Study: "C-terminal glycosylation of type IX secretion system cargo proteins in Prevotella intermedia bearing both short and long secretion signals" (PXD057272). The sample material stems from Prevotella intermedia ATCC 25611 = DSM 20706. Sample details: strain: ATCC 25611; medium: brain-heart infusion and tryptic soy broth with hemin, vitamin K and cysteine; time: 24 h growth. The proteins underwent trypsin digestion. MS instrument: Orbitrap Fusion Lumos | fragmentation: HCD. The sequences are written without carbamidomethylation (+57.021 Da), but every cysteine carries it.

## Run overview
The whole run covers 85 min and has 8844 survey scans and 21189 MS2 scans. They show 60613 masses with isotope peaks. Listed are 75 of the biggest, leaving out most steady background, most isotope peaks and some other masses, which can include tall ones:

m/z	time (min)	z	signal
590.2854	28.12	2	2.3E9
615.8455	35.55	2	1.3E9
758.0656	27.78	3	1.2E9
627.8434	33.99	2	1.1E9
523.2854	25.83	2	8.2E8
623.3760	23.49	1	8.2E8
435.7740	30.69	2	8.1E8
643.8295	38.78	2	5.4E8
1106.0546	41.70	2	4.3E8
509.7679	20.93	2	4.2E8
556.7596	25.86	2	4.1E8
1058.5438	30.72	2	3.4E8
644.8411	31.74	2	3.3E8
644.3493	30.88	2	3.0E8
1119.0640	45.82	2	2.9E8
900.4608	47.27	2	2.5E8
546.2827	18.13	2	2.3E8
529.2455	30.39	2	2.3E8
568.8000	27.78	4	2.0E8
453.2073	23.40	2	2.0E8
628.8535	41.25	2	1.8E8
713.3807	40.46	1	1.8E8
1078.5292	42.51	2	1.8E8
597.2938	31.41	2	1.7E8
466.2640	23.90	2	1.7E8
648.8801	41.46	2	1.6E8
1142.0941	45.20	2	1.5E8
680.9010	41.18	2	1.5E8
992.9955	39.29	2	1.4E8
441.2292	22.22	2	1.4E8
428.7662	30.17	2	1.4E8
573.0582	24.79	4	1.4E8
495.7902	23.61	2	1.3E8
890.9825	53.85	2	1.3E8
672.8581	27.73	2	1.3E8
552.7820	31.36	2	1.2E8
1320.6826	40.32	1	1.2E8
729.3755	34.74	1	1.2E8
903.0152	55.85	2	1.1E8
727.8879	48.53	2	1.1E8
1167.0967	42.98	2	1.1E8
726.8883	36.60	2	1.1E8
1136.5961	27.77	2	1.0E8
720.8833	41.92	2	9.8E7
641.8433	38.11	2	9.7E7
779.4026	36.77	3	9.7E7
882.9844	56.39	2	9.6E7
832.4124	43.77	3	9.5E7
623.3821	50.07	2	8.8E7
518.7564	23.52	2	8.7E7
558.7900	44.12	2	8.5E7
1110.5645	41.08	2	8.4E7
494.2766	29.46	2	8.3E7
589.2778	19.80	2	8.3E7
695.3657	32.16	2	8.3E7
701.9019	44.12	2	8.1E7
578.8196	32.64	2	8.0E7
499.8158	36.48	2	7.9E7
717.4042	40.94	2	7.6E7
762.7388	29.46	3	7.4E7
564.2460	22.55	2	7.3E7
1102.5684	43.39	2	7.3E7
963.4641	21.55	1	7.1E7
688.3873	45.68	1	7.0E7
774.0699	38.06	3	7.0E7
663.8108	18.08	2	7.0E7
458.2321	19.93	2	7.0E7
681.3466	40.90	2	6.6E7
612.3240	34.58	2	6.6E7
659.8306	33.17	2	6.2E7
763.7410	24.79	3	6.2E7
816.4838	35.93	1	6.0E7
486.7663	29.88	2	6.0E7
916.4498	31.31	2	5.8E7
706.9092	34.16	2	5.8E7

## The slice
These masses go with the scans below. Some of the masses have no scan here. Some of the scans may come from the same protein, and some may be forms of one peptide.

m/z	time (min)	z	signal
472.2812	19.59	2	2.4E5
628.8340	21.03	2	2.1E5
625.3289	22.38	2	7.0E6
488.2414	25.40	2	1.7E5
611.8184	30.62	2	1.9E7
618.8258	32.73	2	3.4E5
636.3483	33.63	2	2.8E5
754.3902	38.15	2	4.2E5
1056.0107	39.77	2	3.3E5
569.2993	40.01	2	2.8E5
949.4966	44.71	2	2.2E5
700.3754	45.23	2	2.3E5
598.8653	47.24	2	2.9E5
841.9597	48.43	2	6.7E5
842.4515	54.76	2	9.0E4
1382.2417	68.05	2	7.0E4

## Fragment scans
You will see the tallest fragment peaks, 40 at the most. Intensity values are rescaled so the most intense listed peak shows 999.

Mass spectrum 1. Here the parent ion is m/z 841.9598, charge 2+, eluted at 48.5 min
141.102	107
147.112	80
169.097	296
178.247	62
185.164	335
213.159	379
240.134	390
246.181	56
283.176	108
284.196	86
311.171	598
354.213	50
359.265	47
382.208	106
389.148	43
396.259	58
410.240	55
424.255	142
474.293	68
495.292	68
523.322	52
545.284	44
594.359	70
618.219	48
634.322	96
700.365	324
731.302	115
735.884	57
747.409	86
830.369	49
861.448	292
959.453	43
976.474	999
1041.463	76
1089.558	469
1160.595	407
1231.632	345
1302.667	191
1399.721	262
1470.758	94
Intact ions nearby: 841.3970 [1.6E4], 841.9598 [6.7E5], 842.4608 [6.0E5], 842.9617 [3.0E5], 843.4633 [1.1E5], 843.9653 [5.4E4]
Top candidate: VIAPAAAIDNLCDLVK (confidence 0.99)
Source protein: Chitobiase (CTM50_11800, A0A2D3NG06)
Peaks accounted for:
147.112	y1 +K
246.181	y2 +V
359.265	y3 +L
474.293	y4 +D
634.322	y5 +C
747.409	y6 +L
861.448	y7 +N
976.474	y8 +D
1089.558	y9 +I
545.284	y9^2+
1160.595	y10 +A
1231.632	y11 +A
1302.667	y12 +A
1399.721	y13 +P
700.365	y13^2+
1470.758	y14 +A
735.884	y14^2+
213.159	b2 +VI
284.196	b3 +A
523.322	b6 +PAA
594.359	b7 +A
959.453	y8-NH3
185.164	a2
141.102	int. AP-CO
169.097	int. AP
240.134	int. APA
311.171	int. APAA
389.148	int. LCD
424.255	int. PAAAI

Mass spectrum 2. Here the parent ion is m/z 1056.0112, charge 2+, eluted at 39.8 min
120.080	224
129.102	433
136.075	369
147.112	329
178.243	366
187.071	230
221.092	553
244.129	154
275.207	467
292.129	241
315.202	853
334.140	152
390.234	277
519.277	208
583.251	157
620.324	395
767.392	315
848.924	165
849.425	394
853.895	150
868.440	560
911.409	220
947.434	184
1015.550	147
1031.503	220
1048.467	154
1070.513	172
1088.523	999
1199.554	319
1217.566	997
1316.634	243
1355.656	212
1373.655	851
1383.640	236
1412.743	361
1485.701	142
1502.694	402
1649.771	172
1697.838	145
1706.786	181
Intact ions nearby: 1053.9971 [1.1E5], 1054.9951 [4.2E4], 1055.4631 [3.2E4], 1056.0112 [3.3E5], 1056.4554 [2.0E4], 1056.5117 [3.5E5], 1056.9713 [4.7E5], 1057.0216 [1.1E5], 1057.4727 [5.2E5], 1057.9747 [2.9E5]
Top candidate: YGANGFKGVEGYTFTEDKK (confidence 0.90)
Source protein: a variant or close relative of Chitobiase (CTM50_11800, A0A2D3NG06)
Peaks accounted for:
147.112	y1 +K
275.207	y2 +K
390.234	y3 +D
519.277	y4 +E
620.324	y5 +T
767.392	y6 +F
868.440	y7 +T
1031.503	y8 +Y
1088.523	y9 +G
1217.566	y10 +E
1316.634	y11 +V
1373.655	y12 +G
221.092	b2 +YG
292.129	b3 +A
129.102	y1-H2O
1070.513	y9-H2O
1199.554	y10-H2O
1355.656	y12-H2O
187.071	int. EG
244.129	int. DK
120.080	immonium F
136.075	immonium Y

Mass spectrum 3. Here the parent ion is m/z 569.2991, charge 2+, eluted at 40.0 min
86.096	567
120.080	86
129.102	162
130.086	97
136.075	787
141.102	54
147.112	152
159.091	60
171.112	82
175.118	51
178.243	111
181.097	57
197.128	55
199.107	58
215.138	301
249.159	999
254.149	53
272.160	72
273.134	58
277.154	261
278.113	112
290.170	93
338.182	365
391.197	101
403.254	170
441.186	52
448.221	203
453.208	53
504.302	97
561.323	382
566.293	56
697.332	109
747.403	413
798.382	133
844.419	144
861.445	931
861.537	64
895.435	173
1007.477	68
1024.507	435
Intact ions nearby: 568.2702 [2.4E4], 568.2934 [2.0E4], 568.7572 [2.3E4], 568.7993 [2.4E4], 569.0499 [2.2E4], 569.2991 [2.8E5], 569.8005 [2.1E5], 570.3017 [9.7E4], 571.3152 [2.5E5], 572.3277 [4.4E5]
Top candidate: IYNWGTLE(me)K (confidence 0.90)
Source protein: Uncharacterized protein (CTM46_01495, A0A2D3LHZ5)
Peaks accounted for:
147.112	y1 +K
290.170	y2 +E(me)
403.254	y3 +L
504.302	y4 +T
561.323	y5 +G
747.403	y6 +W
861.445	y7 +N
1024.507	y8 +Y
277.154	b2 +IY
391.197	b3 +N
129.102	y1-H2O
130.086	y1-NH3
272.160	y2-H2O
844.419	y7-NH3
1007.477	y8-NH3
249.159	a2
197.128	int. TL-H2O
215.138	int. TL
278.113	int. YN
86.096	immonium L/I
136.075	immonium Y
159.091	immonium W

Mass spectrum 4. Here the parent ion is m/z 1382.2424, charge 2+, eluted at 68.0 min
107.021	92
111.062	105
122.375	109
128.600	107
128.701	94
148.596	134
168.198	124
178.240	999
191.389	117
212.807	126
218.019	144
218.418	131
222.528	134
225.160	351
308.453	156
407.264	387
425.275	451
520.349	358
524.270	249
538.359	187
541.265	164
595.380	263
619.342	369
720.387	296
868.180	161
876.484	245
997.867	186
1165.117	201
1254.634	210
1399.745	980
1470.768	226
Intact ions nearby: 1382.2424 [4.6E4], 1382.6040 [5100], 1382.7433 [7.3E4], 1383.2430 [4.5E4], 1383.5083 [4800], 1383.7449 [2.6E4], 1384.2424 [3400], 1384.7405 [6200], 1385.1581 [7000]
Top candidate: VVVTIGTPDPNTVAPPSIEGVTPFLDK (confidence 0.60); alternatively something else (confidence 0.40)
Source protein: a variant or close relative of Chitobiase (CTM50_11800, A0A2D3NG06), if the peptide is right
Peaks accounted for:
619.342	y5
720.387	y6 +T
876.484	y8 +GV
1399.745	y13
1470.768	y14 +A
524.270	int. PPSIE

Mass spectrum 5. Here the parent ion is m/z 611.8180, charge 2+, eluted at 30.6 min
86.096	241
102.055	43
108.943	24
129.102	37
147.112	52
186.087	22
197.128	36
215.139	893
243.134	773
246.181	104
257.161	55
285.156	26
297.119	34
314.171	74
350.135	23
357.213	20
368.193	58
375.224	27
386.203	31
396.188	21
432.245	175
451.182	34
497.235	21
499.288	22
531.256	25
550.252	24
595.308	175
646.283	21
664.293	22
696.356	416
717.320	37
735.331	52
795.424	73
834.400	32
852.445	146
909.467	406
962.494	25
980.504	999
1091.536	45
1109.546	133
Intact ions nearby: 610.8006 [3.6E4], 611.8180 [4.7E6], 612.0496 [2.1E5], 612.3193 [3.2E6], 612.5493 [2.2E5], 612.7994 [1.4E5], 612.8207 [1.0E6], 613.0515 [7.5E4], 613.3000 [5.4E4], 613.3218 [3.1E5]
Top candidate: LEAGGVTYGEVK (confidence 0.99)
Source protein: Uncharacterized protein (CTM46_01495, A0A2D3LHZ5)
Peaks accounted for:
147.112	y1 +K
246.181	y2 +V
375.224	y3 +E
432.245	y4 +G
595.308	y5 +Y
696.356	y6 +T
795.424	y7 +V
852.445	y8 +G
909.467	y9 +G
980.504	y10 +A
1109.546	y11 +E
243.134	b2 +LE
314.171	b3 +A
129.102	y1-H2O
357.213	y3-H2O
962.494	y10-H2O
1091.536	y11-H2O
215.139	a2
186.087	int. AGG
285.156	int. AGGV
350.135	int. YGE
451.182	int. TYGE
86.096	immonium L/I
102.055	immonium E

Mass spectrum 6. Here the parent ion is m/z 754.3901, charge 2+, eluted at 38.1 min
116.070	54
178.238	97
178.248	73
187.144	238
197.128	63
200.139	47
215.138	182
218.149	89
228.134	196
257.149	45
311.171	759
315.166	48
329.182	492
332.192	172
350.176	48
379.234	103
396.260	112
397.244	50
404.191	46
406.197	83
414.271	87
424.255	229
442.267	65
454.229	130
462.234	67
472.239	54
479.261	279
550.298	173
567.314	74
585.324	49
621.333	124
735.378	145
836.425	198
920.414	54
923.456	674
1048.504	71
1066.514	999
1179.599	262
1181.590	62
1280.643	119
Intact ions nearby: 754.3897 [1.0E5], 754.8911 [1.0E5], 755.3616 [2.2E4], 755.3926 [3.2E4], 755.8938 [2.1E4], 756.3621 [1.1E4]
Top candidate: GGITIE(me)STNAAFNAK (confidence 0.90)
Source protein: Chitobiase (CTM50_11800, A0A2D3NG06)
Peaks accounted for:
218.149	y2 +AK
332.192	y3 +N
479.261	y4 +F
550.298	y5 +A
621.333	y6 +A
735.378	y7 +N
836.425	y8 +T
923.456	y9 +S
462.234	y9^2+
1066.514	y10 +E(me)
1179.599	y11 +I
1280.643	y12 +T
228.134	b3 +GGI
329.182	b4 +T
442.267	b5 +I
585.324	b6 +E(me)
315.166	y3-NH3
1048.504	y10-H2O
311.171	b4-H2O
424.255	b5-H2O
567.314	b6-H2O
200.139	a3
414.271	a5
187.144	int. IT-CO
197.128	int. IT-H2O
215.138	int. IT
257.149	int. IE(me)
404.191	int. NAAF

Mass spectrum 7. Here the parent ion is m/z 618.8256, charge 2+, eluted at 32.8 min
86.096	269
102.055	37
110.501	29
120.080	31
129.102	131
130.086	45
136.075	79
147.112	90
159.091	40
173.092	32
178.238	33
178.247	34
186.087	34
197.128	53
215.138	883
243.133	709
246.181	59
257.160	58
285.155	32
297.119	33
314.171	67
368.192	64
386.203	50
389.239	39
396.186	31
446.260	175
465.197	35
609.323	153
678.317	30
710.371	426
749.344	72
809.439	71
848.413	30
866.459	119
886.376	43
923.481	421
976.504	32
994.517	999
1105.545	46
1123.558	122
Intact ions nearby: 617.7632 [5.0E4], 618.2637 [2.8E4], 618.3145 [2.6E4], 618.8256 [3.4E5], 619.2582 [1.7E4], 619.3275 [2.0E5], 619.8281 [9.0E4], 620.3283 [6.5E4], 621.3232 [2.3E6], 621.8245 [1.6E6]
Relative to scan 5, this peptide measures about 14.02 Da heavier. Shared peaks include scan 5's b2, b3, y1 and y2. Moved by the same mass: scan 5's y3 to 389.239, y4 to 446.260, y5 to 609.323, y6 to 710.371, y7 to 809.439.
Top candidate: LEAGGVTYGE(me)VK (confidence 0.90)
Source protein: Uncharacterized protein (CTM46_01495, A0A2D3LHZ5)
Peaks accounted for:
147.112	y1 +K
246.181	y2 +V
389.239	y3 +E(me)
446.260	y4 +G
609.323	y5 +Y
710.371	y6 +T
809.439	y7 +V
866.459	y8 +G
923.481	y9 +G
994.517	y10 +A
1123.558	y11 +E
243.133	b2 +LE
314.171	b3 +A
848.413	b9
129.102	y1-H2O
130.086	y1-NH3
976.504	y10-H2O
1105.545	y11-H2O
215.138	a2
186.087	int. AGG
285.155	int. AGGV
465.197	int. TYGE(me)
86.096	immonium L/I
102.055	immonium E
136.075	immonium Y

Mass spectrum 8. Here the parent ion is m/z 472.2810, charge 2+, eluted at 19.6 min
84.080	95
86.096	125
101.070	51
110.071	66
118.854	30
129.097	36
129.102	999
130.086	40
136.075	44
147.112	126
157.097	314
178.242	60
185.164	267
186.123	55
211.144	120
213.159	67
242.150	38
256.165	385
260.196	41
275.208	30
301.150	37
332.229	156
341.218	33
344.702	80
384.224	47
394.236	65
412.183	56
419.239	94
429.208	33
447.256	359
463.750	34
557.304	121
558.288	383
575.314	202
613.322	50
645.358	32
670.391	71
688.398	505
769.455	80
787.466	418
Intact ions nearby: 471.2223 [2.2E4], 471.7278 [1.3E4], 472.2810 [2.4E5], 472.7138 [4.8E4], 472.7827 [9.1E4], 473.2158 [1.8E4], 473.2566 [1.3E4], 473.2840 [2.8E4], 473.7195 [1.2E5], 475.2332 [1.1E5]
Top candidate: GVVIQN(deam)GKK (confidence 0.99)
Source protein: Chitobiase (CTM50_11800, A0A2D3NG06)
Peaks accounted for:
147.112	y1 +K
275.208	y2 +K
332.229	y3 +G
447.256	y4 +N(deam)
575.314	y5 +Q
688.398	y6 +I
344.702	y6^2+
787.466	y7 +V
394.236	y7^2+
157.097	b2 +GV
256.165	b3 +V
130.086	y1-NH3
558.288	y5-NH3
129.102	a2
185.164	int. VI-CO
186.123	int. GK
213.159	int. VI
242.150	int. IQ
301.150	int. N(deam)GK
341.218	int. VIQ
429.208	int. QN(deam)GK
84.080	immonium K-NH3
86.096	immonium L/I
101.070	immonium Q

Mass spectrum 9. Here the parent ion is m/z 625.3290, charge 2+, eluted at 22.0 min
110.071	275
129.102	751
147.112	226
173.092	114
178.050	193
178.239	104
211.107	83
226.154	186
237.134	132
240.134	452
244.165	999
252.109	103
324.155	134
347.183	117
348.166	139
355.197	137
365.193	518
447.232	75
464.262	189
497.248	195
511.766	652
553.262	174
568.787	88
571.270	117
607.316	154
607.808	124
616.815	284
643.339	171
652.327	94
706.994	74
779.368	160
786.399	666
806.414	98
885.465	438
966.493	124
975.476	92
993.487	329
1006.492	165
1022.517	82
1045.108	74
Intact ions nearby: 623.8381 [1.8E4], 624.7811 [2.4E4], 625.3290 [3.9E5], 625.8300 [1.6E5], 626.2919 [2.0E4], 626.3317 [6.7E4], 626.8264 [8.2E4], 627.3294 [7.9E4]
Top candidate: LNHVE(me)GAAAEPK (confidence 0.90)
Source protein: Chitobiase (CTM50_11800, A0A2D3NG06)
Peaks accounted for:
147.112	y1 +K
244.165	y2 +P
643.339	y7
786.399	y8 +E(me)
885.465	y9 +V
1022.517	y10 +H
511.766	y10^2+
568.787	y11^2+ +N
365.193	b3 +LNH
464.262	b4 +V
607.316	b5 +E(me)
806.414	b8 +GAA
1006.492	b10 +AE
129.102	y1-H2O
226.154	y2-H2O
355.197	y3-H2O
211.107	b2-NH3
347.183	b3-H2O
348.166	b3-NH3
447.232	b4-NH3
616.815	parent-NH3^2+
237.134	int. HV
252.109	int. NH
110.071	immonium H

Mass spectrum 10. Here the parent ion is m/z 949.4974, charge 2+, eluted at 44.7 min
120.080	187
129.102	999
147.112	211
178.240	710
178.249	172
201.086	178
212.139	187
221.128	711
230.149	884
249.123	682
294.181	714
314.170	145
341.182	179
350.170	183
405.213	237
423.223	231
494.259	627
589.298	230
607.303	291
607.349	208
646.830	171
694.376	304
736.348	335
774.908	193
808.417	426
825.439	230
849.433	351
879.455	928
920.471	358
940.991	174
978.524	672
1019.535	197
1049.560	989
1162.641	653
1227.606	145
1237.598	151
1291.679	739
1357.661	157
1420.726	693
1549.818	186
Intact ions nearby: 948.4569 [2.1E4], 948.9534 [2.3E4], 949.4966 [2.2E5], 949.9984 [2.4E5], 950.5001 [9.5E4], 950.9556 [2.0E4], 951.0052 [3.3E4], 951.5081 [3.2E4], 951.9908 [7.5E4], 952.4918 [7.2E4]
Top candidate: TFTKEELAVANSIAEFK (confidence 0.99)
Source protein: Chitobiase (CTM50_11800, A0A2D3NG06)
Peaks accounted for:
147.112	y1 +K
294.181	y2 +F
423.223	y3 +E
494.259	y4 +A
607.349	y5 +I
694.376	y6 +S
808.417	y7 +N
879.455	y8 +A
978.524	y9 +V
1049.560	y10 +A
1162.641	y11 +L
1291.679	y12 +E
1420.726	y13 +E
774.908	y14^2+ +K
825.439	y15^2+ +T
249.123	b2 +TF
350.170	b3 +T
607.303	b5 +KE
736.348	b6 +E
849.433	b7 +L
920.471	b8 +A
1019.535	b9 +V
129.102	y1-H2O
405.213	y3-H2O
589.298	b5-H2O
221.128	a2
940.991	parent-NH3^2+
201.086	int. AE
212.139	int. TK-H2O
230.149	int. TK
314.170	int. ELA
120.080	immonium F

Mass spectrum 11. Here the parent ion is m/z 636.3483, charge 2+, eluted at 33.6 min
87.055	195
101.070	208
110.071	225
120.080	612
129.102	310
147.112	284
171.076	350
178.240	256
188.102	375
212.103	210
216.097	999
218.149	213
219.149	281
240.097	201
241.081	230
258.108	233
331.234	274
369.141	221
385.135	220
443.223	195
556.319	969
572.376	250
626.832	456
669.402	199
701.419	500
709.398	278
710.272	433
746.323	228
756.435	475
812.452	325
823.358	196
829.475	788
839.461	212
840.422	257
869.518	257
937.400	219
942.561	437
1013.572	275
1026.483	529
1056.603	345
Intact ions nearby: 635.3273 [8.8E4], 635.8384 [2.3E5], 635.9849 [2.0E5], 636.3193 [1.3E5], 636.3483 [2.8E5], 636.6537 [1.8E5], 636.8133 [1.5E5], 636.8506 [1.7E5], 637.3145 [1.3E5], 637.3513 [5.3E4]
Top candidate: NTNIQELQLAK (confidence 0.99)
Source protein: Leucine rich repeat protein (CTM62_04640, A0A2D3L6K3)
Peaks accounted for:
147.112	y1 +K
218.149	y2 +A
331.234	y3 +L
572.376	y5 +LQ
701.419	y6 +E
829.475	y7 +Q
942.561	y8 +I
1056.603	y9 +N
216.097	b2 +NT
443.223	b4 +NI
129.102	y1-H2O
812.452	y7-NH3
87.055	a1
188.102	a2
101.070	immonium Q

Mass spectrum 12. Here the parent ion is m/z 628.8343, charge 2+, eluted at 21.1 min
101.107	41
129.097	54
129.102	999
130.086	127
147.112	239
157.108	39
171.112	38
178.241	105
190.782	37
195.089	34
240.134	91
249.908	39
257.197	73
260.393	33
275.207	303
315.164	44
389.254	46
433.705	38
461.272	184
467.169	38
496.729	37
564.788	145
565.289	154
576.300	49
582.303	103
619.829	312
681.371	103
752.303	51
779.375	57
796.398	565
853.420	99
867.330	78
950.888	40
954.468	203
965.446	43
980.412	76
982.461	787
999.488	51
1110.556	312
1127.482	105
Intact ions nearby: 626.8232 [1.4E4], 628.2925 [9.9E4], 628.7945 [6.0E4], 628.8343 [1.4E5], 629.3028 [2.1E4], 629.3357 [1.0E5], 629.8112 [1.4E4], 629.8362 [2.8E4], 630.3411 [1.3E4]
Top candidate: RYYVVDGEKK (confidence 0.99)
Source protein: Chitobiase (CTM50_11800, A0A2D3NG06)
Peaks accounted for:
147.112	y1 +K
275.207	y2 +K
461.272	y4 +GE
576.300	y5 +D
582.303	b4
681.371	b5 +V
796.398	b6 +D
853.420	b7 +G
982.461	b8 +E
1110.556	b9 +K
129.102	y1-H2O
130.086	y1-NH3
257.197	y2-H2O
779.375	b6-NH3
954.468	a8
619.829	parent-H2O^2+
315.164	int. GEK
101.107	immonium K

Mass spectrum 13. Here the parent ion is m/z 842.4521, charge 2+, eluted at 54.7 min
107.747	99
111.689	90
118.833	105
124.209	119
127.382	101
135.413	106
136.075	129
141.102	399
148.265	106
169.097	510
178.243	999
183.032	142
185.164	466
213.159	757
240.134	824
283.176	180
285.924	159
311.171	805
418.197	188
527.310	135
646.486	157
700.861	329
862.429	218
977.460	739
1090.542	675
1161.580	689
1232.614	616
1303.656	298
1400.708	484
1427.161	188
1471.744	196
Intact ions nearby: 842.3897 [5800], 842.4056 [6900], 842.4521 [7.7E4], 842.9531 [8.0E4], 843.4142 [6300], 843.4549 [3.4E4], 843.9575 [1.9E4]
Compared with scan 1, this peptide measures about 0.98 Da heavier. Shared peaks include scan 1's b2. Moved by the same mass: scan 1's y7 to 862.429, y8 to 977.460, y9 to 1090.542, y10 to 1161.580, y11 to 1232.614.
Top candidate: VIAPAAAIDN(deam)LCDLVK (confidence 0.95)
Source protein: Chitobiase (CTM50_11800, A0A2D3NG06)
Peaks accounted for:
862.429	y7
977.460	y8 +D
1090.542	y9 +I
1161.580	y10 +A
1232.614	y11 +A
1303.656	y12 +A
1400.708	y13 +P
700.861	y13^2+
1471.744	y14 +A
213.159	b2 +VI
185.164	a2
141.102	int. AP-CO
169.097	int. AP
240.134	int. APA
311.171	int. APAA

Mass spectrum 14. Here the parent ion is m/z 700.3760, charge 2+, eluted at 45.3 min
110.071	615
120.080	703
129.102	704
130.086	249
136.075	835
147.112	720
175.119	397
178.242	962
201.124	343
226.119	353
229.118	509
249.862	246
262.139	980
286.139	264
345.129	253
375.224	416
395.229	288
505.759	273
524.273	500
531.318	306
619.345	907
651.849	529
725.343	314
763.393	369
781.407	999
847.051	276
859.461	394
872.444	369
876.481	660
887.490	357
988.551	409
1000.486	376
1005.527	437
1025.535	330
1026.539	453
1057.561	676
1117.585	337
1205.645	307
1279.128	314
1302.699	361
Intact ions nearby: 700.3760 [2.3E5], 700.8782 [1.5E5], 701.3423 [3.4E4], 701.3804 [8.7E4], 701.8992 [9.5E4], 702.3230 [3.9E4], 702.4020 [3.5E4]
Top candidate: PPSIEGVTPFLDK (confidence 0.99)
Source protein: a variant or close relative of Chitobiase (CTM50_11800, A0A2D3NG06)
Peaks accounted for:
147.112	y1 +K
262.139	y2 +D
375.224	y3 +L
619.345	y5 +PF
876.481	y8 +GVT
1005.527	y9 +E
1205.645	y11 +SI
1302.699	y12 +P
651.849	y12^2+
395.229	b4
524.273	b5 +E
781.407	b8 +GVT
1025.535	b10 +PF
129.102	y1-H2O
130.086	y1-NH3
859.461	y8-NH3
763.393	b8-H2O
201.124	int. SI
229.118	int. LD
286.139	int. EGV
120.080	immonium F

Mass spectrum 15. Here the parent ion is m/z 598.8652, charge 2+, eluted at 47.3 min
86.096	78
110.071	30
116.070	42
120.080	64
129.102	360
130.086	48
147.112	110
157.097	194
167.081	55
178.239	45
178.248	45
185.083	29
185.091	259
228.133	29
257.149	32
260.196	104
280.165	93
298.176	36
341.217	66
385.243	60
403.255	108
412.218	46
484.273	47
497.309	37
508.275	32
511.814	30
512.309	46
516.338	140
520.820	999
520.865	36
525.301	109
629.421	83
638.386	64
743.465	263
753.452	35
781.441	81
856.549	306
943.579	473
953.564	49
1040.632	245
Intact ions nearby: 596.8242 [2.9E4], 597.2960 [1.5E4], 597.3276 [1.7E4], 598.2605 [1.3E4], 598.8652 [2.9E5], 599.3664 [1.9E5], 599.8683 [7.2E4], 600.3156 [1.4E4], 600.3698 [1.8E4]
Top candidate: GVPSINLIE(me)IK (confidence 0.90)
Source protein: a variant or close relative of Chitobiase (CTM50_11800, A0A2D3NG06)
Peaks accounted for:
147.112	y1 +K
260.196	y2 +I
403.255	y3 +E(me)
516.338	y4 +I
629.421	y5 +L
743.465	y6 +N
856.549	y7 +I
943.579	y8 +S
1040.632	y9 +P
520.820	y9^2+
157.097	b2 +GV
130.086	y1-NH3
385.243	y3-H2O
511.814	y9-H2O^2+
512.309	y9-NH3^2+
129.102	a2
167.081	int. PS-H2O
185.091	int. PS
228.133	int. IN
257.149	int. IE(me)
280.165	int. PSI-H2O
298.176	int. PSI
341.217	int. INL
412.218	int. PSIN
484.273	int. NLIE(me)
525.301	int. PSINL
638.386	int. PSINLI
86.096	immonium L/I

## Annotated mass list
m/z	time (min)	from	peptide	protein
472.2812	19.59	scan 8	GVVIQN(deam)GKK	Chitobiase (A0A2D3NG06)
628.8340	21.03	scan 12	RYYVVDGEKK	Chitobiase (A0A2D3NG06)
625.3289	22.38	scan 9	LNHVE(me)GAAAEPK	Chitobiase (A0A2D3NG06)
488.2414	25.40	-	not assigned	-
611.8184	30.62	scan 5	LEAGGVTYGEVK	Uncharacterized protein (A0A2D3LHZ5)
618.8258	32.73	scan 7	LEAGGVTYGE(me)VK	Uncharacterized protein (A0A2D3LHZ5)
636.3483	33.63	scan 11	NTNIQELQLAK	Leucine rich repeat protein (A0A2D3L6K3)
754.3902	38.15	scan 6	GGITIE(me)STNAAFNAK	Chitobiase (A0A2D3NG06)
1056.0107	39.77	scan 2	YGANGFKGVEGYTFTEDKK	a variant or close relative of Chitobiase (A0A2D3NG06)
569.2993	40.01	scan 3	IYNWGTLE(me)K	Uncharacterized protein (A0A2D3LHZ5)
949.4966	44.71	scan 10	TFTKEELAVANSIAEFK	Chitobiase (A0A2D3NG06)
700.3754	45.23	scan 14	PPSIEGVTPFLDK	a variant or close relative of Chitobiase (A0A2D3NG06)
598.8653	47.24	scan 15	GVPSINLIE(me)IK	a variant or close relative of Chitobiase (A0A2D3NG06)
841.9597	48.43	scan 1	VIAPAAAIDNLCDLVK	Chitobiase (A0A2D3NG06)
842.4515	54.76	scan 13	VIAPAAAIDN(deam)LCDLVK	Chitobiase (A0A2D3NG06)
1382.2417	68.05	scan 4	VVVTIGTPDPNTVAPPSIEGVTPFLDK (uncertain)	a variant or close relative of Chitobiase (A0A2D3NG06), if the peptide is right

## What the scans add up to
- Scans 1, 2, 6, 8, 9, 10, 12, 13, 14 and 15: 9 peptides of Chitobiase (CTM50_11800, A0A2D3NG06) or of its close relatives. Scan 4 may belong here too.
- Scans 3, 5 and 7: 2 peptides of Uncharacterized protein (CTM46_01495, A0A2D3LHZ5). These scans cover residues 86-97 and 108-116 of its 156 residues.